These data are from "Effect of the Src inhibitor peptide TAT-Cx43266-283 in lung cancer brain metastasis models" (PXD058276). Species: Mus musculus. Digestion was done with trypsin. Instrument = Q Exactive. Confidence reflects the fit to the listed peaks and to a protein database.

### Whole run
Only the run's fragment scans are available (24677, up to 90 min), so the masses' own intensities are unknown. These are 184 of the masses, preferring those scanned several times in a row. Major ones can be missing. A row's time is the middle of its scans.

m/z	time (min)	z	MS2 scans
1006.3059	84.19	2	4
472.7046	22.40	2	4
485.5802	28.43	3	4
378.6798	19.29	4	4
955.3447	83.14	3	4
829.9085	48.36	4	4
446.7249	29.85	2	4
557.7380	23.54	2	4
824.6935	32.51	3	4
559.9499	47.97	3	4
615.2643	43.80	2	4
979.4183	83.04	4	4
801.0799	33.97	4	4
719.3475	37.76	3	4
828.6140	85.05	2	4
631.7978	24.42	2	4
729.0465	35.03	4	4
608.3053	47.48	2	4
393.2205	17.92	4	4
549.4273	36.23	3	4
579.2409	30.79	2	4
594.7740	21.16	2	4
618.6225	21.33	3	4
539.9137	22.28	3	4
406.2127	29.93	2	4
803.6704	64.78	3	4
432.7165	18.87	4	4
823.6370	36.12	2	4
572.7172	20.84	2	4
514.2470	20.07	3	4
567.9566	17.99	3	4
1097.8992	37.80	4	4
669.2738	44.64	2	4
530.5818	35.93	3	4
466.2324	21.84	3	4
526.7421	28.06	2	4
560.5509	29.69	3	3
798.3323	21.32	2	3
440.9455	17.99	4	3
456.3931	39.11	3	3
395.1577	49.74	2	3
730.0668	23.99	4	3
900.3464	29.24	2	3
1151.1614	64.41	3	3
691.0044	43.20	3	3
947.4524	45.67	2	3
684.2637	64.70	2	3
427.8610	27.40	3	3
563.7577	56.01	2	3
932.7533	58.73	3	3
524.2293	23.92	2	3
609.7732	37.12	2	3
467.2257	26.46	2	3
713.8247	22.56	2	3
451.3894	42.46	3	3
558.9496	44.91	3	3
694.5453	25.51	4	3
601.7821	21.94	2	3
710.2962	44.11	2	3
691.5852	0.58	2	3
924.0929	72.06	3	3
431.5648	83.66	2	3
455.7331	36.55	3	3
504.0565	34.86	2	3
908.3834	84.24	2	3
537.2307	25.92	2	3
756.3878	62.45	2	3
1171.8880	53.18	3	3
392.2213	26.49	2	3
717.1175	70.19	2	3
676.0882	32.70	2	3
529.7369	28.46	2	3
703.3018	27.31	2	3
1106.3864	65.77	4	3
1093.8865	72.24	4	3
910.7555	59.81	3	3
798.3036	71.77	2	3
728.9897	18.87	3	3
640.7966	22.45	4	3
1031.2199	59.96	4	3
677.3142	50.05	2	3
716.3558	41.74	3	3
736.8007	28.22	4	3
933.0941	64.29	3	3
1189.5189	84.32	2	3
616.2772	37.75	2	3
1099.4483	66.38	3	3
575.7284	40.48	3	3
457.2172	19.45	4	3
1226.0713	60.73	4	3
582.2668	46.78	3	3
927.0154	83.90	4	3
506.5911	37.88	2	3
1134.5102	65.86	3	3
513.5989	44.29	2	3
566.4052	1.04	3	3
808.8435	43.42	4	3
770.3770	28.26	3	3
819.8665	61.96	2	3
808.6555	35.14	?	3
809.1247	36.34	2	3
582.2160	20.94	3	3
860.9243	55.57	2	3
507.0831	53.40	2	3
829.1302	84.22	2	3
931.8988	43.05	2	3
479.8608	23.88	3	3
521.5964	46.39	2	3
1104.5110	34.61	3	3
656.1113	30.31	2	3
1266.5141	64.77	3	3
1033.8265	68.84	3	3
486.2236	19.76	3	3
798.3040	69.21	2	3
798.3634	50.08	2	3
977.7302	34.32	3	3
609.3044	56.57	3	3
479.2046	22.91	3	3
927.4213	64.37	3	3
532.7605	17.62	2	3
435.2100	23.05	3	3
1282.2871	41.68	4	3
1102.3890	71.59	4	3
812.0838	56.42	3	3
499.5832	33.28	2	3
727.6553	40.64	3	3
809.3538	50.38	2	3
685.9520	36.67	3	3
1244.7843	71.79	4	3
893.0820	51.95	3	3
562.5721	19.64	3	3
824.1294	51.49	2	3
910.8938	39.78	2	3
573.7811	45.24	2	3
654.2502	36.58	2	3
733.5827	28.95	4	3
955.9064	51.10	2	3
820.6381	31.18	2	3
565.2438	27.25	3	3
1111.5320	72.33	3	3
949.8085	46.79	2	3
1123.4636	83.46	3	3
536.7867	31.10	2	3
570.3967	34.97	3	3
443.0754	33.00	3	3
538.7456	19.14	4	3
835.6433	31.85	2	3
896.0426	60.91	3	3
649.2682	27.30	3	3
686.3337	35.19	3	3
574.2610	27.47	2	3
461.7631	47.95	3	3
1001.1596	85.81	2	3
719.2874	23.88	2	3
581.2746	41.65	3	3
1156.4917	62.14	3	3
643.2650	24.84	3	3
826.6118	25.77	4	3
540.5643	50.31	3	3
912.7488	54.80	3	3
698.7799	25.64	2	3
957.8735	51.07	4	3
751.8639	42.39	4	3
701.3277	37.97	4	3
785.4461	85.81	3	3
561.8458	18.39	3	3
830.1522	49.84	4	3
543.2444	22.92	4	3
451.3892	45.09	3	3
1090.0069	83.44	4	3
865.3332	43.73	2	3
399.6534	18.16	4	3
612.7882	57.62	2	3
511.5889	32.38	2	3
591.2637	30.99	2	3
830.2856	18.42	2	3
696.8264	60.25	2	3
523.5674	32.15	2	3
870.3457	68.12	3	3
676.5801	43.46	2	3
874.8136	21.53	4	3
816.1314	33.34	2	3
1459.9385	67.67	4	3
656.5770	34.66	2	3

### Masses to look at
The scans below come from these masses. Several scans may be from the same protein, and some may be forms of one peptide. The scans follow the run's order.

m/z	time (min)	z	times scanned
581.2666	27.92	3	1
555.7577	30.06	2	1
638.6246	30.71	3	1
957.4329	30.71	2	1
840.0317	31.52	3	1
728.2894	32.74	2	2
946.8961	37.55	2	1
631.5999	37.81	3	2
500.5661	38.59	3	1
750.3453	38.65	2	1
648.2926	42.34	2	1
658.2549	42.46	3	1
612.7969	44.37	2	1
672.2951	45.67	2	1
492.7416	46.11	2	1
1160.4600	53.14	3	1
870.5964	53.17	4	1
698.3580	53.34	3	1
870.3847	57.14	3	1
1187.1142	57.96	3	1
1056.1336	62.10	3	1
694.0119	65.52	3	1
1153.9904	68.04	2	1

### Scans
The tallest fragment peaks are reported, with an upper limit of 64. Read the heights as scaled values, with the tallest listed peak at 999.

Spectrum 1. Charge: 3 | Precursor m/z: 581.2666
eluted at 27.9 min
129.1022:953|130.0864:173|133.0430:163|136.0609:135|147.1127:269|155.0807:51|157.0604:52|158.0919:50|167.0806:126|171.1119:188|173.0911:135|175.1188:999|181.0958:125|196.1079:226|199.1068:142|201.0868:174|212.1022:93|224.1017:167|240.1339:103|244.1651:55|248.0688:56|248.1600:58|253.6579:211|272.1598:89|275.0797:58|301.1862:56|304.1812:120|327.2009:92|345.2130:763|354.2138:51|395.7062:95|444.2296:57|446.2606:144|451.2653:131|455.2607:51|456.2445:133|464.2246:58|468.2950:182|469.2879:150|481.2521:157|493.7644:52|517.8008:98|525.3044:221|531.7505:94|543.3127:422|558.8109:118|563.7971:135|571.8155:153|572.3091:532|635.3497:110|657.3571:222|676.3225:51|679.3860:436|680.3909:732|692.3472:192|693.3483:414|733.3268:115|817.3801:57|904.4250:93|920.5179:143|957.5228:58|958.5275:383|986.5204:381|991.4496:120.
Annotation:
m/z 129.1022: y1-H2O
m/z 130.0864: y1-NH3
m/z 133.0430: imm(C(cam))
m/z 147.1127: y1
m/z 248.1600: y2
m/z 272.1598: y5++
m/z 327.2009: y3-H2O
m/z 345.2130: y3
m/z 446.2606: y4
m/z 455.2607: b5-H3PO4
m/z 525.3044: y5-H2O
m/z 543.3127: y5
m/z 657.3571: y6
m/z 733.3268: b7-H2O
m/z 817.3801: y7
m/z 904.4250: y8
m/z 991.4496: y9
Putative peptide: KLGSS(+79.97)PTSSC(+57.02)NPTPTK (tentative, 60%); or KLGS(+79.97)SPTSSC(+57.02)NPTPTK (speculative, 25%); or KLGSSPT(+79.97)SSC(+57.02)NPTPTK (speculative, 10%)
The fragments leave the site open.

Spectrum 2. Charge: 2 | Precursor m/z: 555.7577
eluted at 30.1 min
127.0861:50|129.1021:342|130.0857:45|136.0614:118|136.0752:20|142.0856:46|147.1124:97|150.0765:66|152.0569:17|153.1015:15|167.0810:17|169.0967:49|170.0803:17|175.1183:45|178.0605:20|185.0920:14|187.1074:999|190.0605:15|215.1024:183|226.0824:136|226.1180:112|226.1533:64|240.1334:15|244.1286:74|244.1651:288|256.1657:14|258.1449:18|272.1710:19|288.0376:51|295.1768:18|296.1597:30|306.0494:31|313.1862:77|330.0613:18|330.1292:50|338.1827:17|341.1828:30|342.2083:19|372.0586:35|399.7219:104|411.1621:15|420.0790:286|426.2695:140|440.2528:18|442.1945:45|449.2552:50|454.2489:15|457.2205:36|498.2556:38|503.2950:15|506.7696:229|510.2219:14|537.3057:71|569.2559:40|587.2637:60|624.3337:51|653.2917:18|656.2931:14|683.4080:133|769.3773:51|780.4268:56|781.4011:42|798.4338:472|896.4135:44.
Annotation:
m/z 129.1021: y1-H2O
m/z 130.0857: y1-NH3
m/z 147.1124: y1
m/z 187.1074: a2
m/z 215.1024: b2
m/z 226.1533: y2-H2O
m/z 240.1334: internal KE-H2O
m/z 244.1286: internal DK
m/z 244.1651: y2
m/z 258.1449: internal KE
m/z 313.1862: y3-H3PO4
m/z 330.1292: b3
m/z 342.2083: y6-H3PO4++
m/z 399.7219: y7-H3PO4++
m/z 411.1621: y3
m/z 426.2695: y4-H3PO4
m/z 449.2552: y8-H3PO4++
m/z 506.7696: precursor-H3PO4++
m/z 569.2559: b5-H2O
m/z 587.2637: b5
m/z 653.2917: y5
m/z 683.4080: y6-H3PO4
m/z 769.3773: b7-H3PO4
m/z 798.4338: y7-H3PO4
m/z 896.4135: y7
Putative peptide: DVDKELS(+79.97)PK (firm, 99%)

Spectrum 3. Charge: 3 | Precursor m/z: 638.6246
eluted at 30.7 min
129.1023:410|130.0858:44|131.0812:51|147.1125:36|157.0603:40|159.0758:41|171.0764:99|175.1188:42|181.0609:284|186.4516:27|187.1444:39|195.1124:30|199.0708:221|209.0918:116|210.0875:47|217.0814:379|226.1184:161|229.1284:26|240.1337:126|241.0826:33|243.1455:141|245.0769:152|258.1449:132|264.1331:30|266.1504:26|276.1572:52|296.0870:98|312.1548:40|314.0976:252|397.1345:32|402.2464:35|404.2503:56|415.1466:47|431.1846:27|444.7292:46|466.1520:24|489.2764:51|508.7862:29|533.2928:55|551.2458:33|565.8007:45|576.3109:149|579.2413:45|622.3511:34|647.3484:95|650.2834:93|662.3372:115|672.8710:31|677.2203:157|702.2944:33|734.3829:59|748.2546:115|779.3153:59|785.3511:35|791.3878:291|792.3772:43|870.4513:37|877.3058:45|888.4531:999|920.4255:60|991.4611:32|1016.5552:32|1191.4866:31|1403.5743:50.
Annotation:
m/z 131.0812: a2
m/z 159.0758: b2
m/z 175.1188: y1
m/z 229.1284: y2-NH3
m/z 402.2464: y4
m/z 444.7292: y10++
m/z 489.2764: y5
m/z 508.7862: y11++
m/z 565.8007: y12++
m/z 576.3109: y6
m/z 622.3511: y13++
m/z 647.3484: y7
m/z 672.8710: y14++
m/z 734.3829: y8
m/z 791.3878: y9
m/z 870.4513: y10-H2O
m/z 888.4531: y10
m/z 1016.5552: y11
Putative peptide: ASS(+79.97)EDTLNKPGSASSGVAR (good, 85%); or AS(+79.97)SEDTLNKPGSASSGVAR (speculative, 5%)
The fragments leave the site open.

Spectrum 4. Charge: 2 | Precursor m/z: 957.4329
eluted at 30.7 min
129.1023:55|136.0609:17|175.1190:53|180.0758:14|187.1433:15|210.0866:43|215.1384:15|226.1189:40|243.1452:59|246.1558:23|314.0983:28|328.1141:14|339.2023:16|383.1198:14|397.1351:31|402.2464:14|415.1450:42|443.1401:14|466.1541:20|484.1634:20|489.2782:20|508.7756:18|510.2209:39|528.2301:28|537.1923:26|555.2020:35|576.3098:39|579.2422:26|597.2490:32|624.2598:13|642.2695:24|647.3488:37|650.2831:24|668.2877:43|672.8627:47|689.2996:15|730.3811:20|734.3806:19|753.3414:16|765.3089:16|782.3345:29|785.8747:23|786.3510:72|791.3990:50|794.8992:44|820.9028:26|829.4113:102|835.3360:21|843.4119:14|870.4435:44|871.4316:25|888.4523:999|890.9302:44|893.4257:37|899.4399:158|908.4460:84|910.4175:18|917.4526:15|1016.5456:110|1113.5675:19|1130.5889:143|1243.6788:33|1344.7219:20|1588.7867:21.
Same neutral mass as scan 3, at another charge and at about the same time. Shared peaks include scan 3's y6, y7, y8, y9, y10, y11, y11++ and y14++.
Annotation:
m/z 175.1190: y1
m/z 187.1433: internal TL-CO
m/z 215.1384: internal TL
m/z 243.1452: internal NK
m/z 246.1558: y2
m/z 402.2464: y4
m/z 489.2782: y5
m/z 508.7756: y11++
m/z 576.3098: y6
m/z 647.3488: y7
m/z 672.8627: y14++
m/z 730.3811: y15++
m/z 734.3806: y8
m/z 785.8747: b17-H3PO4++
m/z 791.3990: y9
m/z 794.8992: y16++
m/z 829.4113: y17-H3PO4++
m/z 870.4435: y10-H2O
m/z 871.4316: y10-NH3
m/z 888.4523: y10
m/z 908.4460: precursor-H3PO4++
m/z 1016.5456: y11
m/z 1113.5675: y12-NH3
m/z 1130.5889: y12
m/z 1243.6788: y13
m/z 1344.7219: y14
m/z 1588.7867: y16
Putative peptide: ASS(+79.97)EDTLNKPGSASSGVAR (good, 95%); or AS(+79.97)SEDTLNKPGSASSGVAR (speculative, 5%)
The fragments leave the site open.

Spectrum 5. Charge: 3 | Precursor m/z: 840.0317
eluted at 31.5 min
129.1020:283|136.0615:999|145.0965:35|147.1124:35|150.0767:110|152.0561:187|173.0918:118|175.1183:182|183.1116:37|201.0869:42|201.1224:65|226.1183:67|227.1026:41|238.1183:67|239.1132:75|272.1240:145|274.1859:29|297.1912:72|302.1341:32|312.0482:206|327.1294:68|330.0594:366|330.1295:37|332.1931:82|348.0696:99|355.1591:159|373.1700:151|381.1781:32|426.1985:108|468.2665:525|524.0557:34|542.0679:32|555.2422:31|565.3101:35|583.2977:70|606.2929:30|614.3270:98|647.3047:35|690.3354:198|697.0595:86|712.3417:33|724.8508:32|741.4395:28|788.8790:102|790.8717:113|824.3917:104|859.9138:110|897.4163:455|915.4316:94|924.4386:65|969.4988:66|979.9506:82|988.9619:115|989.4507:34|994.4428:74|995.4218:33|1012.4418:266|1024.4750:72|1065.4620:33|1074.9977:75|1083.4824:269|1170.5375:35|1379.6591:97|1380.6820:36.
Annotation: no ion series assigned
Putative peptide: unidentified

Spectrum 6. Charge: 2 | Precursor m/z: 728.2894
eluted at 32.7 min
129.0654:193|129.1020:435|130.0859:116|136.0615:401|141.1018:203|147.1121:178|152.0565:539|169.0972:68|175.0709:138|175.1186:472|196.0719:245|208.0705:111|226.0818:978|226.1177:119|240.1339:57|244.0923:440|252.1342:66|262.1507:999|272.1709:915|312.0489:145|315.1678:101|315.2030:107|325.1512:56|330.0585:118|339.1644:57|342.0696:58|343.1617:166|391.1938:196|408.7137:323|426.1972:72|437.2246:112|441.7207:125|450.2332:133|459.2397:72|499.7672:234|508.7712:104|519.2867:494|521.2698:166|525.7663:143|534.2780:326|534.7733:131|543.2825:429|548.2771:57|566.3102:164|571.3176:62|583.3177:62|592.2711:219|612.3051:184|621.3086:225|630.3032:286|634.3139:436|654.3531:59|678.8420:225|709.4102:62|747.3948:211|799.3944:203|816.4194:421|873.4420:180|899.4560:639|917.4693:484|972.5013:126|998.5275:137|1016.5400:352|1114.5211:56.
Annotation:
m/z 175.0709: b2
m/z 175.1186: y1
m/z 244.0923: b3-H3PO4
m/z 262.1507: y2
m/z 342.0696: b3
m/z 343.1617: b4-H3PO4
m/z 391.1938: y3
m/z 408.7137: y7-H3PO4++
m/z 459.2397: y8-H3PO4++
m/z 508.7712: y9-H3PO4++
m/z 519.2867: y4
m/z 592.2711: y10-H3PO4++
m/z 634.3139: y5
m/z 747.3948: y6
m/z 816.4194: y7-H3PO4
m/z 917.4693: y8-H3PO4
m/z 1016.5400: y9-H3PO4
m/z 1114.5211: y9
Putative peptide: SSS(+79.97)VTS(+79.97)IDKESR (firm, 99%)

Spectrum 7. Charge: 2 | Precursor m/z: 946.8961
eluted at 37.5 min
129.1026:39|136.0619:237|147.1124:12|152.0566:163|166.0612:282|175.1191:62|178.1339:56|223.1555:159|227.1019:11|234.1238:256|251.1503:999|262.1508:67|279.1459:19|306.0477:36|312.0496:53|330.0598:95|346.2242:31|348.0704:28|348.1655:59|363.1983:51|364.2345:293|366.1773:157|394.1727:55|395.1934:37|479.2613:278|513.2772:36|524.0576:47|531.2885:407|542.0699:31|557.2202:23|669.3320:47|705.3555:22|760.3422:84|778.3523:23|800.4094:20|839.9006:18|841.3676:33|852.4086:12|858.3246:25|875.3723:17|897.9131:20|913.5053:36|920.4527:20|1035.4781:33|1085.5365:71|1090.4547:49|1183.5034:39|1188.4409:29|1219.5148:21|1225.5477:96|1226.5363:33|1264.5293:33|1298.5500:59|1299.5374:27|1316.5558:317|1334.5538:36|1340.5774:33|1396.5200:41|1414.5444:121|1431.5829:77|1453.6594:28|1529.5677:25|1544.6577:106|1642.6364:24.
Annotation:
m/z 175.1191: y1
m/z 223.1555: a2
m/z 227.1019: internal PE
m/z 251.1503: b2
m/z 262.1508: y2
m/z 346.2242: b3-H2O
m/z 363.1983: y3
m/z 364.2345: b3
m/z 366.1773: internal HID
m/z 479.2613: b4
m/z 513.2772: y5-H2O
m/z 531.2885: y5
m/z 557.2202: internal PESQD
m/z 705.3555: b6
m/z 760.3422: y7-H3PO4
m/z 841.3676: y15-H3PO4++
m/z 858.3246: y7
m/z 875.3723: y8-H3PO4
m/z 897.9131: precursor-H3PO4++
m/z 920.4527: b8
m/z 1035.4781: b9
m/z 1090.4547: y10-H3PO4
m/z 1188.4409: y10
m/z 1219.5148: y11-H3PO4
m/z 1264.5293: b11-H3PO4
m/z 1316.5558: y12-H3PO4
m/z 1396.5200: y12-H2O
m/z 1414.5444: y12
m/z 1431.5829: y13-H3PO4
m/z 1529.5677: y13
m/z 1544.6577: y14-H3PO4
m/z 1642.6364: y14
Putative peptide: IHIDPESQDC(+57.02)S(+79.97)PATSR (firm, 99%)

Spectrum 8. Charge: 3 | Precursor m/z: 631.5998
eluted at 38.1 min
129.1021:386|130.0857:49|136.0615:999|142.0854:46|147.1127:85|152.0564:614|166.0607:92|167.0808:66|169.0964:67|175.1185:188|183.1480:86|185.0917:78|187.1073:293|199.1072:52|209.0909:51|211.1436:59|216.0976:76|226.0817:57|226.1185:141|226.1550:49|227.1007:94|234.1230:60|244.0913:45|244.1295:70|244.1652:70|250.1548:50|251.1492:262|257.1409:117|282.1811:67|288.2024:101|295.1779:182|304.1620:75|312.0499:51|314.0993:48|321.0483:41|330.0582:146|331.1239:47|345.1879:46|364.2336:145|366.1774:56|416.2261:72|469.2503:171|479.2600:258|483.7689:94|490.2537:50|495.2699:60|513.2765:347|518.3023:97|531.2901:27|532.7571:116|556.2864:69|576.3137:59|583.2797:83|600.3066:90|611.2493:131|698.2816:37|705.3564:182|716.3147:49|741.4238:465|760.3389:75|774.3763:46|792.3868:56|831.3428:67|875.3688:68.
The same neutral mass as scan 7, at another charge. A modification may sit on another residue here, which would move the fragments between the two sites. Shared peaks include scan 7's b2, b3, b4, b6 and y1.
Annotation:
m/z 175.1185: y1
m/z 251.1492: b2
m/z 257.1409: y5-H3PO4++
m/z 331.1239: internal SQD
m/z 345.1879: y3-H3PO4
m/z 364.2336: b3
m/z 366.1774: internal HID
m/z 416.2261: y4-H3PO4
m/z 479.2600: b4
m/z 513.2765: y5-H3PO4
m/z 576.3137: b5
m/z 600.3066: y6-H3PO4
m/z 611.2493: y5
m/z 698.2816: y6
m/z 705.3564: b6
m/z 760.3389: y7-H3PO4
m/z 774.3763: b7-H2O
m/z 792.3868: b7
m/z 875.3688: y8-H3PO4
Putative peptide: IHIDPESQDC(+57.02)SPATS(+79.97)R (fair, 75%); or IHIDPESQDC(+57.02)SPAT(+79.97)SR (speculative, 25%)
The fragments leave the site open.

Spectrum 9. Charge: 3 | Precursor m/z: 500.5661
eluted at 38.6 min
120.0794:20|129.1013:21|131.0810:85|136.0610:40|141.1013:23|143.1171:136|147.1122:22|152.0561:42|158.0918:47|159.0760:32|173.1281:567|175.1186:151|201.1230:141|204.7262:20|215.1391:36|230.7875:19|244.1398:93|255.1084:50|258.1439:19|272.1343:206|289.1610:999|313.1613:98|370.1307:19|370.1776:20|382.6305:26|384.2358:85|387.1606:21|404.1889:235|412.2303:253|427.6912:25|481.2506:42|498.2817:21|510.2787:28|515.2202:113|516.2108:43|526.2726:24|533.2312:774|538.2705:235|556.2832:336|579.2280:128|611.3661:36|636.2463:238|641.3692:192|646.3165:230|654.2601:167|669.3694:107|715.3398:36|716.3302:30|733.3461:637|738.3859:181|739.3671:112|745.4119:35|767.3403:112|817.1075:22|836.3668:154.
Annotation:
m/z 158.0918: y1-NH3
m/z 173.1281: internal IS-CO
m/z 175.1186: y1
m/z 201.1230: internal IS
m/z 244.1398: b2
m/z 258.1439: internal SGI
m/z 272.1343: y2-NH3
m/z 289.1610: y2
m/z 313.1613: b3-H3PO4
m/z 387.1606: y3-NH3
m/z 404.1889: y3
m/z 412.2303: b4-H3PO4
m/z 427.6912: b8++
m/z 515.2202: y4-H2O
m/z 533.2312: y4
m/z 556.2832: b6-H3PO4
m/z 579.2280: b5-H2O
m/z 636.2463: b6-H2O
m/z 646.3165: y5
m/z 654.2601: b6
m/z 669.3694: b7-H3PO4
m/z 715.3398: y6-H2O
m/z 733.3461: y6
m/z 767.3403: b7
m/z 836.3668: b8-H2O
Putative peptide: RSS(+79.97)VSGISLEDNR (good, 90%); or RS(+79.97)SVSGISLEDNR (speculative, 5%)
The fragments leave the site open.

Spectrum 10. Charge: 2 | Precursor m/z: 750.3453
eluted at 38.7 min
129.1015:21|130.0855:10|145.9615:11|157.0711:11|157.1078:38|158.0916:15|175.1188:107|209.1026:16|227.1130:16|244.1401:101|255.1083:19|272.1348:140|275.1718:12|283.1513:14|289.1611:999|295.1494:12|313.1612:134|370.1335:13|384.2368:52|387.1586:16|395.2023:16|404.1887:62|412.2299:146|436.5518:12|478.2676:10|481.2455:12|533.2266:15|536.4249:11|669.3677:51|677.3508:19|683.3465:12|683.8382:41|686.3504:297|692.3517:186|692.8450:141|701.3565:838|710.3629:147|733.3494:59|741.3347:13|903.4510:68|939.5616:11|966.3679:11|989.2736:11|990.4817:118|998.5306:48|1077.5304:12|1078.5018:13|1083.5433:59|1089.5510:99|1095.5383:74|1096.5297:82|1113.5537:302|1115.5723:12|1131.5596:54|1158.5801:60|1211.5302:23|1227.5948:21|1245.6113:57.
The same neutral mass as scan 9, at another charge and at about the same time. The peaks in common include scan 9's b2, y1, y2, y3, y4 and y6.
Annotation:
m/z 157.1078: y1-H2O
m/z 158.0916: y1-NH3
m/z 175.1188: y1
m/z 227.1130: b2-NH3
m/z 244.1401: b2
m/z 272.1348: y2-NH3
m/z 289.1611: y2
m/z 313.1612: b3-H3PO4
m/z 387.1586: y3-NH3
m/z 404.1887: y3
m/z 412.2299: b4-H3PO4
m/z 533.2266: y4
m/z 669.3677: b7-H3PO4
m/z 701.3565: precursor-H3PO4++
m/z 733.3494: y6
m/z 741.3347: precursor-H2O++
m/z 903.4510: y8
m/z 990.4817: y9
m/z 998.5306: b10-H3PO4
m/z 1089.5510: y10
m/z 1113.5537: b11-H3PO4
m/z 1158.5801: y11-H3PO4
m/z 1211.5302: b11
m/z 1227.5948: b12-H3PO4
m/z 1245.6113: y12-H3PO4
Putative peptide: RSS(+79.97)VSGISLEDNR (firm, 98%)

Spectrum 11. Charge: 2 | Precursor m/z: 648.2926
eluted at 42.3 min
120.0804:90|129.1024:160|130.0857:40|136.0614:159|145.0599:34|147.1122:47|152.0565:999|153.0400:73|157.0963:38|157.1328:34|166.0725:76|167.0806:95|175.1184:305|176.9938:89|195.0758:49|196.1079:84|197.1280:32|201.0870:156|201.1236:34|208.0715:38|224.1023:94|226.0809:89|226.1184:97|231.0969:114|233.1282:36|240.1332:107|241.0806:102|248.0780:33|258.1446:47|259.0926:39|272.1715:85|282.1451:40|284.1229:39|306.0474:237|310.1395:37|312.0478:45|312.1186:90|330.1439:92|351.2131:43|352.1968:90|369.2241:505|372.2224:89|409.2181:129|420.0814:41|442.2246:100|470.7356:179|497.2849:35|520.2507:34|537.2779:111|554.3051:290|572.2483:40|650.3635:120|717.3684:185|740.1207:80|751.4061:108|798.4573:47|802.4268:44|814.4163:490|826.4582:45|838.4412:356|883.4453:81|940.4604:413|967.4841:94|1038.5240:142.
Annotation:
m/z 145.0599: b2
m/z 175.1184: y1
m/z 240.1332: b3-H2O
m/z 258.1446: b3
m/z 272.1715: y2
m/z 351.2131: y3-H2O
m/z 352.1968: y3-NH3
m/z 369.2241: y3
m/z 442.2246: y8-H3PO4++
m/z 470.7356: y9-H3PO4++
m/z 497.2849: y4
m/z 537.2779: y5-NH3
m/z 554.3051: y5
m/z 717.3684: y6
m/z 814.4163: y7
m/z 883.4453: y8-H3PO4
m/z 940.4604: y9-H3PO4
Putative peptide: SGLGS(+79.97)PYGQPPR (firm, 99%)
Further peaks fit a co-eluting peptide: EEAESTLQSFR, charge 2, m/z 648.81; its peaks: b2 259.0926, y3 409.2181, y5 650.3635, y6 751.4061, y7 838.4412, y8 967.4841, y9 1038.5240

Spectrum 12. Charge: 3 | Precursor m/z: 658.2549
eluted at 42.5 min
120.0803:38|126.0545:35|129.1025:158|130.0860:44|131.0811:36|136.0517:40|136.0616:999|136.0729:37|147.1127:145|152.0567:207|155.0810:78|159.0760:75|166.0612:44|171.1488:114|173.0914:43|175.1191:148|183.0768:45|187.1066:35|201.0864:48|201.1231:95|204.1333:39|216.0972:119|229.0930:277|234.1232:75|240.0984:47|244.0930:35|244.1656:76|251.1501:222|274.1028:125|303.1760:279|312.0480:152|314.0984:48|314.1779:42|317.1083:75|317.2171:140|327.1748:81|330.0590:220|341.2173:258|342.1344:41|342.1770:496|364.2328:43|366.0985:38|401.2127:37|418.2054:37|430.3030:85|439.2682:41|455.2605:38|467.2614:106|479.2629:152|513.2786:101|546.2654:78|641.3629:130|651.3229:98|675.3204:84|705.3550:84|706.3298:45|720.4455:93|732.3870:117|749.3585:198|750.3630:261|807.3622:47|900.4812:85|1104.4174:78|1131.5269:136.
Relative to scan 7, this peptide measures about 79.97 Da heavier. The peaks in common include that scan's b2, b3, b4, b6 and y1.
Annotation:
m/z 175.1191: y1
m/z 251.1501: b2
m/z 364.2328: b3
m/z 479.2629: b4
m/z 513.2786: y5-H3PO4
m/z 705.3550: b6
Putative peptide: IHIDPESQDC(+57.02)S(+79.97)PATS(+79.97)R (tentative, 55%); or IHIDPESQDC(+57.02)S(+79.97)PAT(+79.97)SR (speculative, 20%); or IHIDPES(+79.97)QDC(+57.02)S(+79.97)PATSR (speculative, 5%); or something else (speculative, 20%)
The fragments leave the site open.

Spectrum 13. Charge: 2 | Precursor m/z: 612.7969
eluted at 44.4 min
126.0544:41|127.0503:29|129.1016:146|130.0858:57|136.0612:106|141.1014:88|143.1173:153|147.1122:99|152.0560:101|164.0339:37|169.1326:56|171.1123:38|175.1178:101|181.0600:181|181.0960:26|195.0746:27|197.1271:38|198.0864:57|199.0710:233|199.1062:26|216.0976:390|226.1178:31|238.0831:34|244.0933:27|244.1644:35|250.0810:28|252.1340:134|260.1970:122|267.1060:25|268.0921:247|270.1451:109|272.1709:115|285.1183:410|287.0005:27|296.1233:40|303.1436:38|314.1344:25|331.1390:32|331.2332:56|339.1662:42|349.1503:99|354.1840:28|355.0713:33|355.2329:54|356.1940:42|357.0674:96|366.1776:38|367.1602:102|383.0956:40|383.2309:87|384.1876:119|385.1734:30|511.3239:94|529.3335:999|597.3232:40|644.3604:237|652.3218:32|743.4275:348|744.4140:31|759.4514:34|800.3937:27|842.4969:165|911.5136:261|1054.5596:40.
Annotation:
m/z 129.1016: y1-H2O
m/z 130.0858: y1-NH3
m/z 147.1122: y1
m/z 171.1123: internal PT-CO
m/z 181.0960: internal PT-H2O
m/z 198.0864: b2-H2O
m/z 199.0710: b2-NH3
m/z 199.1062: internal PT
m/z 216.0976: b2
m/z 252.1340: internal PTA-H2O
m/z 260.1970: y2
m/z 270.1451: internal PTA
m/z 285.1183: b3-H3PO4
m/z 296.1233: internal DPT-H2O
m/z 314.1344: internal DPT
m/z 331.2332: y3
m/z 383.0956: b3
m/z 383.2309: internal PTAL
m/z 384.1876: b4-H3PO4
m/z 385.1734: internal DPTA
m/z 511.3239: y5-H2O
m/z 529.3335: y5
m/z 644.3604: y6
m/z 743.4275: y7
m/z 842.4969: y8
m/z 911.5136: y9-H3PO4
Putative peptide: SQS(+79.97)VVDPTALK (firm, 99%)

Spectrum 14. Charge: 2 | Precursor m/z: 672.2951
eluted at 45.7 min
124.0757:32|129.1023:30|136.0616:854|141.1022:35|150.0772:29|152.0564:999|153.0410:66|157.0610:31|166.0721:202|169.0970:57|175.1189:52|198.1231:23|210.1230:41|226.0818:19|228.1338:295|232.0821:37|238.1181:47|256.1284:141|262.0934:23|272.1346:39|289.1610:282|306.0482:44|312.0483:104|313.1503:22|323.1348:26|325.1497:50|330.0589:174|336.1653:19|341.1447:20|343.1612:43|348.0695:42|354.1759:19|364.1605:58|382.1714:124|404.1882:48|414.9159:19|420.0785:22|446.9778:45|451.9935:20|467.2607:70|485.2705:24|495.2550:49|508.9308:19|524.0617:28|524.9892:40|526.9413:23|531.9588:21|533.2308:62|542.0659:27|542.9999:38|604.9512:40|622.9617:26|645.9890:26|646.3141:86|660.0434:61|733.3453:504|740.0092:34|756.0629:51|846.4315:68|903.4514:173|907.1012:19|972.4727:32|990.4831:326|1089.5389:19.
Against scan 10, the neutral mass is about 156.10 Da lighter. The peaks in common include that scan's y1, y2, y3, y4, y6, y8 and y9.
Annotation:
m/z 157.0610: b2-H3PO4
m/z 175.1189: y1
m/z 256.1284: b3-H3PO4
m/z 272.1346: y2-NH3
m/z 289.1610: y2
m/z 343.1612: b4-H3PO4
m/z 404.1882: y3
m/z 533.2308: y4
m/z 646.3141: y5
m/z 733.3453: y6
m/z 846.4315: y7
m/z 903.4514: y8
m/z 972.4727: y9-H2O
m/z 990.4831: y9
Putative peptide: SS(+79.97)VSGISLEDNR (tentative, 55%); or S(+79.97)SVSGISLEDNR (tentative, 40%)
The fragments leave the site open.

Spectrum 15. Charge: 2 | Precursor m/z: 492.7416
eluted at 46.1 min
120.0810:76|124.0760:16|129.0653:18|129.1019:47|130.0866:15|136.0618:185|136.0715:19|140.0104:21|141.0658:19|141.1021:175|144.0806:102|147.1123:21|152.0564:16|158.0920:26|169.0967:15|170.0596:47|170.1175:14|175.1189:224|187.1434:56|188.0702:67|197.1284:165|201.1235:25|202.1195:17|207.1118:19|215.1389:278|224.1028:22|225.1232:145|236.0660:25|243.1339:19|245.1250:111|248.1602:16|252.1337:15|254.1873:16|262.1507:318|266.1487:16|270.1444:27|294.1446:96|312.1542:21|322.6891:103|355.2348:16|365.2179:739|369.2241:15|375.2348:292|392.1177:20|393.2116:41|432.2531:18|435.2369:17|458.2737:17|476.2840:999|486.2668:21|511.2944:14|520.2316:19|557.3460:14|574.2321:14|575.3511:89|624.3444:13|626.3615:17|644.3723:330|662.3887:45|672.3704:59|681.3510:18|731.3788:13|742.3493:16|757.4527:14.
Annotation:
m/z 158.0920: y1-NH3
m/z 175.1189: y1
m/z 201.1235: internal VT
m/z 215.1389: a2
m/z 225.1232: b2-H2O
m/z 243.1339: b2
m/z 245.1250: y2-NH3
m/z 262.1507: y2
m/z 312.1542: b3-H3PO4
m/z 322.6891: y6-H3PO4++
m/z 375.2348: y3
m/z 392.1177: b3-H2O
m/z 458.2737: y4-H2O
m/z 476.2840: y4
m/z 557.3460: y5-H2O
m/z 575.3511: y5
m/z 644.3723: y6-H3PO4
m/z 742.3493: y6
m/z 757.4527: y7-H3PO4
Putative peptide: ELS(+79.97)VTISR (firm, 99%)

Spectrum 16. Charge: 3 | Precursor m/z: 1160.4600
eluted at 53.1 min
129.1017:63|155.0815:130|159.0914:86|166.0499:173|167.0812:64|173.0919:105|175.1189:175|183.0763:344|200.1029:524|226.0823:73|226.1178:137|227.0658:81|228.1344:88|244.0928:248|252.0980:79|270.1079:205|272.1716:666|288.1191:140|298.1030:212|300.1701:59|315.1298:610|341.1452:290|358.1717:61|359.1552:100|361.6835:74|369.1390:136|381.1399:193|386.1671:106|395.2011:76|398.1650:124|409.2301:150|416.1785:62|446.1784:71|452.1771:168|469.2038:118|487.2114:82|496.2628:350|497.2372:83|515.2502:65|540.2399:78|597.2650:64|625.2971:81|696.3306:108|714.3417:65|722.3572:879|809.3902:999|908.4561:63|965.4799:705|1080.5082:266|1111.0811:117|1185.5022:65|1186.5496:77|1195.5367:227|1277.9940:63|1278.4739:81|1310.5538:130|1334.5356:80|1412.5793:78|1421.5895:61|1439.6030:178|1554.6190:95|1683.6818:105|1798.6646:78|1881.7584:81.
Annotation:
m/z 155.0815: internal AT-H2O
m/z 159.0914: imm(W)
m/z 173.0919: internal AT
m/z 175.1189: y1
m/z 183.0763: b2-NH3
m/z 200.1029: b2
m/z 228.1344: internal AGV
m/z 244.0928: internal QD
m/z 270.1079: internal DAT-H2O
m/z 272.1716: y2
m/z 288.1191: internal DAT
m/z 298.1030: b3-NH3
m/z 300.1701: internal LW
m/z 315.1298: b3
m/z 358.1717: a4
m/z 359.1552: internal DATA
m/z 361.6835: y6++
m/z 369.1390: b4-NH3
m/z 386.1671: b4
m/z 409.2301: y3
m/z 416.1785: internal QDAT
m/z 469.2038: b5-H2O
m/z 487.2114: b5
m/z 496.2628: y4
m/z 540.2399: b6-H2O
m/z 597.2650: b7-H2O
m/z 696.3306: b8-H2O
m/z 714.3417: b8
m/z 722.3572: y6
m/z 809.3902: y7
m/z 908.4561: y8
m/z 965.4799: y9
m/z 1080.5082: y10
m/z 1195.5367: y11
m/z 1277.9940: y22-H3PO4++
m/z 1310.5538: y12
m/z 1334.5356: y23-H3PO4++
m/z 1412.5793: y25-H3PO4++
m/z 1421.5895: y13-H2O
m/z 1439.6030: y13
m/z 1554.6190: y14
m/z 1683.6818: y15
Putative peptide: AQDATAGVLWNEEDT(+79.97)DEDEDDDGVSPESHPR (firm, 99%)

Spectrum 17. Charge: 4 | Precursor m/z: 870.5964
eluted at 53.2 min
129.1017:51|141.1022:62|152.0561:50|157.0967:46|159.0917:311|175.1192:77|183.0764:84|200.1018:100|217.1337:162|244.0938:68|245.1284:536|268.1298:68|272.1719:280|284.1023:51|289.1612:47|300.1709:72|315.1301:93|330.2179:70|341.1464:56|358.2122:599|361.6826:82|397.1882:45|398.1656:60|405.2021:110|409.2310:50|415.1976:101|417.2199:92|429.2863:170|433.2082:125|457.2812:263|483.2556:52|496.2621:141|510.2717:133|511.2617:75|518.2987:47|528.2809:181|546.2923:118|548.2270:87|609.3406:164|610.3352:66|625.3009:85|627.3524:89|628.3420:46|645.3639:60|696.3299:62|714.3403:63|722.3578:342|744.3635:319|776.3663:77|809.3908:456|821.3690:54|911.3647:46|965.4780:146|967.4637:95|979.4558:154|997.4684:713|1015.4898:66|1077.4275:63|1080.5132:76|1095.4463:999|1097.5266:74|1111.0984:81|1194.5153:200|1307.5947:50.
Same neutral mass as scan 16, at another charge and at about the same time. Shared peaks include that scan's y2, y3, y4, y6, y6++, y7, y9 and y10.
Annotation:
m/z 159.0917: imm(W)
m/z 175.1192: y1
m/z 183.0764: b2-NH3
m/z 200.1018: b2
m/z 272.1719: y2
m/z 315.1301: b3
m/z 361.6826: y6++
m/z 405.2021: y7++
m/z 409.2310: y3
m/z 496.2621: y4
m/z 625.3009: y5
m/z 696.3299: b8-H2O
m/z 714.3403: b8
m/z 722.3578: y6
m/z 809.3908: y7
m/z 965.4780: y9
m/z 1080.5132: y10
Putative peptide: AQDATAGVLWNEEDT(+79.97)DEDEDDDGVSPESHPR (fair, 70%); or AQDAT(+79.97)AGVLWNEEDTDEDEDDDGVSPESHPR (speculative, 20%)
The fragments leave the site open.

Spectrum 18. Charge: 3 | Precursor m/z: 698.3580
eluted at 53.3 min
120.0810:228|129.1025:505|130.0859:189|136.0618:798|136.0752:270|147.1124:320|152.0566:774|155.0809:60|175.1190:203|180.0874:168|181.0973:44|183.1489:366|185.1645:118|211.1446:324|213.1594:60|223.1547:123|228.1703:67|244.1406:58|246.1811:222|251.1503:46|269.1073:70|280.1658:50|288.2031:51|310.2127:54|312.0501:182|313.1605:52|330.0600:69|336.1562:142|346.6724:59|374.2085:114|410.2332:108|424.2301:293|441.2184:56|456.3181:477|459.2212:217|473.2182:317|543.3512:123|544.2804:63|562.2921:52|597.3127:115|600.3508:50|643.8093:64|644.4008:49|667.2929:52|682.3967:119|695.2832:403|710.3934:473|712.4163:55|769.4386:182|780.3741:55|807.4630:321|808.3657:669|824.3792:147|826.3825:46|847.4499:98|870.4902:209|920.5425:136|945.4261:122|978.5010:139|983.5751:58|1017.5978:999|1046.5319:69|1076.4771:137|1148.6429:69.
Annotation:
m/z 129.1025: y1-H2O
m/z 130.0859: y1-NH3
m/z 136.0752: imm(Y)
m/z 147.1124: y1
m/z 183.1489: internal PL-CO
m/z 185.1645: internal VL-CO
m/z 211.1446: internal PL
m/z 213.1594: internal VL
m/z 223.1547: internal LH-CO
m/z 228.1703: y2-H2O
m/z 244.1406: b2
m/z 246.1811: y2
m/z 251.1503: internal LH
m/z 269.1073: internal HM
m/z 310.2127: internal PIV
m/z 313.1605: b3-H3PO4
m/z 374.2085: internal PLY
m/z 424.2301: b8-H3PO4++
m/z 441.2184: b4-H3PO4
m/z 456.3181: y4
m/z 473.2182: b8++
m/z 543.3512: y5
m/z 597.3127: b6-H3PO4
m/z 643.8093: b11++
m/z 644.4008: y6
m/z 667.2929: a6
m/z 695.2832: b6
m/z 710.3934: b7-H3PO4
m/z 769.4386: y14-NH3++
m/z 780.3741: a7
m/z 807.4630: y7
m/z 808.3657: b7
m/z 847.4499: b8-H3PO4
m/z 920.5425: y8
m/z 945.4261: b8
m/z 978.5010: b9-H3PO4
m/z 1017.5978: y9
m/z 1076.4771: b9
m/z 1148.6429: y10
Putative peptide: RSS(+79.97)QGVLHMPLYTSPIVK (good, 90%); or RS(+79.97)SQGVLHMPLYTSPIVK (speculative, 10%)
The fragments leave the site open.

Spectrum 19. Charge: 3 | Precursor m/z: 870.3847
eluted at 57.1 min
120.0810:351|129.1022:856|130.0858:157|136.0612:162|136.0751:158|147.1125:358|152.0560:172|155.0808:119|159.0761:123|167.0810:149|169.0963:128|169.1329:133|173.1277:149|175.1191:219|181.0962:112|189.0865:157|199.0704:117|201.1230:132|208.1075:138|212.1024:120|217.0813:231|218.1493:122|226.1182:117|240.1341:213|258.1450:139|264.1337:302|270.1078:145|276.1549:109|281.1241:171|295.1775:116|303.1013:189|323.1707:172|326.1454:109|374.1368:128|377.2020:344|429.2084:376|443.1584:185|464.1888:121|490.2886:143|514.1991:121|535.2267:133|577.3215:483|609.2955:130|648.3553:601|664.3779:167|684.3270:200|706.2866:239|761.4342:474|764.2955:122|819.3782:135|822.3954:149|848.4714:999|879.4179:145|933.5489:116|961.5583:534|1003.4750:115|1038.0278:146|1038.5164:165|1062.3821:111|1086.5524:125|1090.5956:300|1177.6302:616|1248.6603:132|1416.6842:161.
Annotation:
m/z 129.1022: y1-H2O
m/z 130.0858: y1-NH3
m/z 147.1125: y1
m/z 159.0761: internal TG
m/z 173.1277: internal LS-CO
m/z 189.0865: internal SE-CO
m/z 199.0704: internal SE-H2O
m/z 201.1230: internal LS
m/z 212.1024: internal PN
m/z 217.0813: internal SE
m/z 258.1450: y2-H2O
m/z 276.1549: y2
m/z 326.1454: internal PNN
m/z 377.2020: y3
m/z 429.2084: b5-H3PO4
m/z 490.2886: y4
m/z 577.3215: y5
m/z 648.3553: y6
m/z 684.3270: b8-H3PO4
m/z 761.4342: y7
m/z 764.2955: b8-H2O
m/z 848.4714: y8
m/z 961.5583: y9
m/z 1090.5956: y10
m/z 1177.6302: y11
m/z 1248.6603: y12
Putative peptide: SSKGS(+79.97)PTGSS(+79.97)PNNASELSLASLTEK (tentative, 60%); or SSKGS(+79.97)PTGS(+79.97)SPNNASELSLASLTEK (speculative, 15%); or SS(+79.97)KGSPTGSS(+79.97)PNNASELSLASLTEK (speculative, 10%); or S(+79.97)SKGSPTGSS(+79.97)PNNASELSLASLTEK (speculative, 5%)
The fragments leave the site open.

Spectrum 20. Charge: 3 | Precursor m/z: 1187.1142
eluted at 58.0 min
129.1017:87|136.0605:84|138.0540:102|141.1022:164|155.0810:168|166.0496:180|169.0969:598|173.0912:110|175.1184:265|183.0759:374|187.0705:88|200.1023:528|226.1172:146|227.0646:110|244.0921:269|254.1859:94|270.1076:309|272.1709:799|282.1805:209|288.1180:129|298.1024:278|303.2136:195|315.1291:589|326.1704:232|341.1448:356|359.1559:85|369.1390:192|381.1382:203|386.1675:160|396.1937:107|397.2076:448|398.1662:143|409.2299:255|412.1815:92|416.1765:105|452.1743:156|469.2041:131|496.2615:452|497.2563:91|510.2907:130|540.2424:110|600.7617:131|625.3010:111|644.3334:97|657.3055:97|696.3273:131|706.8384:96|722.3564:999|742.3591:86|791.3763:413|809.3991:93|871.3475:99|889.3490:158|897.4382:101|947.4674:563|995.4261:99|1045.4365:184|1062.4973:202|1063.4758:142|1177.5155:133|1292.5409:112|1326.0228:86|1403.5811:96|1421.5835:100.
Against scan 16, the neutral mass is about 79.96 Da heavier. Shared peaks include scan 16's b2, b3, b4, y1, y2, y3, y4 and y6. Shifted by that mass: that scan's y7 to 889.3490, y9 to 1045.4365.
Annotation:
m/z 155.0810: internal AT-H2O
m/z 173.0912: internal AT
m/z 175.1184: y1
m/z 183.0759: b2-NH3
m/z 187.0705: internal DA
m/z 200.1023: b2
m/z 244.0921: internal QD
m/z 270.1076: internal DAT-H2O
m/z 272.1709: y2
m/z 288.1180: internal DAT
m/z 298.1024: b3-NH3
m/z 315.1291: b3
m/z 359.1559: internal DATA
m/z 369.1390: b4-NH3
m/z 386.1675: b4
m/z 396.1937: y7-H3PO4++
m/z 409.2299: y3
m/z 416.1765: internal QDAT
m/z 469.2041: b5-H2O
m/z 496.2615: y4
m/z 540.2424: b6-H2O
m/z 625.3010: y5
m/z 696.3273: b8-H2O
m/z 722.3564: y6
m/z 791.3763: y7-H3PO4
m/z 871.3475: y7-H2O
m/z 889.3490: y7
m/z 947.4674: y9-H3PO4
m/z 1045.4365: y9
m/z 1062.4973: y10-H3PO4
m/z 1177.5155: y11-H3PO4
m/z 1292.5409: y12-H3PO4
m/z 1421.5835: y13-H3PO4
Putative peptide: AQDATAGVLWNEEDT(+79.97)DEDEDDDGVS(+79.97)PESHPR (fair, 75%); or AQDAT(+79.97)AGVLWNEEDTDEDEDDDGVS(+79.97)PESHPR (speculative, 25%)
The fragments leave the site open.

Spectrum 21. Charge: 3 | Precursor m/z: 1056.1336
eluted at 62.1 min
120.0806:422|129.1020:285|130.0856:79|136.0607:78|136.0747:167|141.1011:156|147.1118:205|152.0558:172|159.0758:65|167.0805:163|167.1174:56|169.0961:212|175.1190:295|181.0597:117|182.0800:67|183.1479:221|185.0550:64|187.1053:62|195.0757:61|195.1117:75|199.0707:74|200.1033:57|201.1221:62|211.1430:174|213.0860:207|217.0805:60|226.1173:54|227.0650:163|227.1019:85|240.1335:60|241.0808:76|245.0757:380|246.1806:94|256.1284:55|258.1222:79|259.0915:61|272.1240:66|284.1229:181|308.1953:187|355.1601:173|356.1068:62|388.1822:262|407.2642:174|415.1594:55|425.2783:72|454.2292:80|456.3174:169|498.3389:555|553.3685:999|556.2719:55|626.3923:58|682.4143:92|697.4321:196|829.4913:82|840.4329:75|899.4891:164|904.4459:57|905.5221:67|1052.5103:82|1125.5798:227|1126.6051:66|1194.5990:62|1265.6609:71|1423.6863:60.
Annotation:
m/z 175.1190: y1
m/z 258.1222: b2
m/z 498.3389: y4
m/z 626.3923: y5
m/z 697.4321: y6
m/z 899.4891: y8
m/z 904.4459: y18-H3PO4++
m/z 1125.5798: y10
m/z 1194.5990: y11-H3PO4
m/z 1265.6609: y12-H3PO4
m/z 1423.6863: y14-H3PO4
Putative peptide: WALSTEDANASDPSAEGTAS(+79.97)PESDAQPLIR (good, 90%)

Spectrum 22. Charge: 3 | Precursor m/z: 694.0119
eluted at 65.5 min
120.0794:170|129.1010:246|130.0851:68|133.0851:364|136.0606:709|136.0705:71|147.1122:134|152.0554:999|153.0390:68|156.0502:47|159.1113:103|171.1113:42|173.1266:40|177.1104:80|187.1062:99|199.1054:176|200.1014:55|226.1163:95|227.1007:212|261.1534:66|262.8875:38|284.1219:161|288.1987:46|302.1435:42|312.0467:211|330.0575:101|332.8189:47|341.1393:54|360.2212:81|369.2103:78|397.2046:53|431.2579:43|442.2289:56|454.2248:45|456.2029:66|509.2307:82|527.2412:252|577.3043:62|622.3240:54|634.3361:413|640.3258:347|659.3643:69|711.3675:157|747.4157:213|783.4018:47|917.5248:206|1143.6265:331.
Annotation:
m/z 129.1010: y1-H2O
m/z 130.0851: y1-NH3
m/z 147.1122: y1
m/z 159.1113: a2
m/z 187.1062: b2
m/z 284.1219: internal PEG
m/z 397.2046: internal PEGL
m/z 456.2029: b5-H3PO4
m/z 527.2412: b6-H3PO4
m/z 634.3361: y6
m/z 640.3258: b7-H3PO4
m/z 711.3675: b8-H3PO4
m/z 747.4157: y7
m/z 917.5248: y9
m/z 1143.6265: y11
Putative peptide: SVS(+79.97)EAALAQPEGLLGTDTLK (good, 85%); or S(+79.97)VSEAALAQPEGLLGTDTLK (speculative, 15%)
The fragments leave the site open.

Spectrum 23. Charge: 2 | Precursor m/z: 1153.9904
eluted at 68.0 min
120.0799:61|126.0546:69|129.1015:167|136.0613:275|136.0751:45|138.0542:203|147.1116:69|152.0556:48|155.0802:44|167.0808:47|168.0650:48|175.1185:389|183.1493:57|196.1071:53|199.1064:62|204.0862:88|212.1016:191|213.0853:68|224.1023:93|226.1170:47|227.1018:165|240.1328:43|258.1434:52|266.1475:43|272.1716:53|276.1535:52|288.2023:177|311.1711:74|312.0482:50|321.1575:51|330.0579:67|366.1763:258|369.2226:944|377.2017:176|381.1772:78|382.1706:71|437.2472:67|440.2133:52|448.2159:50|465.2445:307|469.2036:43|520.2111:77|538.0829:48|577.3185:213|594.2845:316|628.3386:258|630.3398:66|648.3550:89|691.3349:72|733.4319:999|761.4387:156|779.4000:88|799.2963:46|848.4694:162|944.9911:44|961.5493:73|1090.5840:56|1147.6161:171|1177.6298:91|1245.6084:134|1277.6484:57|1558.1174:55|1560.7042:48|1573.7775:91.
Annotation:
m/z 129.1015: y1-H2O
m/z 147.1116: y1
m/z 224.1023: b3-H3PO4
m/z 258.1434: y2-H2O
m/z 276.1535: y2
m/z 377.2017: y3
m/z 382.1706: b5-H3PO4
m/z 469.2036: b6-H3PO4
m/z 577.3185: y5
m/z 630.3398: y6-H2O
m/z 648.3550: y6
m/z 761.4387: y7
m/z 848.4694: y8
m/z 961.5493: y9
m/z 1090.5840: y10
m/z 1177.6298: y11
m/z 1573.7775: y15
Putative peptide: GS(+79.97)PTGSS(+79.97)PNNASELSLASLTEK (tentative, 60%); or GSPTGS(+79.97)S(+79.97)PNNASELSLASLTEK (speculative, 25%); or GSPT(+79.97)GSS(+79.97)PNNASELSLASLTEK (speculative, 10%)
The fragments leave the site open.

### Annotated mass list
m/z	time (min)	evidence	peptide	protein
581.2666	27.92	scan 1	KLGSS(+79.97)PTSSC(+57.02)NPTPTK (site uncertain)	Specc1
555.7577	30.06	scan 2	DVDKELS(+79.97)PK	Clvs2
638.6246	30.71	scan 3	ASS(+79.97)EDTLNKPGSASSGVAR (site uncertain)	Specc1
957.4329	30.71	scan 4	ASS(+79.97)EDTLNKPGSASSGVAR (site uncertain)	Specc1
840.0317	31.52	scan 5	not assigned	-
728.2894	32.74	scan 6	SSS(+79.97)VTS(+79.97)IDKESR	Stxbp5
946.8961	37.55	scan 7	IHIDPESQDC(+57.02)S(+79.97)PATSR	Pdlim4
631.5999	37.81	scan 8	IHIDPESQDC(+57.02)SPATS(+79.97)R (site uncertain)	Pdlim4
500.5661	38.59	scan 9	RSS(+79.97)VSGISLEDNR (site uncertain)	Pdlim4
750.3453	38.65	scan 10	RSS(+79.97)VSGISLEDNR	Pdlim4
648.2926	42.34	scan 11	SGLGS(+79.97)PYGQPPR	Pdlim4
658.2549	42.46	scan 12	IHIDPESQDC(+57.02)S(+79.97)PATS(+79.97)R (site uncertain)	Pdlim4
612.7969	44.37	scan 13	SQS(+79.97)VVDPTALK	Clvs2
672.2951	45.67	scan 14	SS(+79.97)VSGISLEDNR (site uncertain)	Pdlim4
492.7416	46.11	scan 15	ELS(+79.97)VTISR	Specc1
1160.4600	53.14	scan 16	AQDATAGVLWNEEDT(+79.97)DEDEDDDGVSPESHPR	Nop2
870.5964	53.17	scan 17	AQDATAGVLWNEEDT(+79.97)DEDEDDDGVSPESHPR (site uncertain)	Nop2
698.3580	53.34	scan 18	RSS(+79.97)QGVLHMPLYTSPIVK (site uncertain)	Lipe
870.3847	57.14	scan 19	SSKGS(+79.97)PTGSS(+79.97)PNNASELSLASLTEK (site uncertain)	Specc1
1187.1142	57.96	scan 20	AQDATAGVLWNEEDT(+79.97)DEDEDDDGVS(+79.97)PESHPR (site uncertain)	Nop2
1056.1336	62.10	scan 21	WALSTEDANASDPSAEGTAS(+79.97)PESDAQPLIR	Specc1
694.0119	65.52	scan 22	SVS(+79.97)EAALAQPEGLLGTDTLK (site uncertain)	Lipe
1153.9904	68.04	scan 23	GS(+79.97)PTGSS(+79.97)PNNASELSLASLTEK (site uncertain)	Specc1

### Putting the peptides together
- Scans 1, 3, 4, 15, 19, 21 and 23: 6 peptides of Cytospin-B (Specc1, Q5SXY1). These scans cover residues 53-71, 109-116, 129-144, 197-226 and 351-375 of its 1067 residues.
- Scans 2 and 13: 2 peptides of Clavesin-2 (Clvs2, Q8BG92). These scans cover residues 287-295 and 300-310 of its 327 residues.
- Scans 7, 8, 9, 10, 11, 12 and 14: 4 peptides of PDZ and LIM domain protein 4 (Pdlim4, P70271). These scans cover residues 101-141 of its 330 residues.
- Scans 18 and 22: 2 peptides of Hormone-sensitive lipase (Lipe, P54310). These scans cover residues 557-576 and 649-666 of its 759 residues.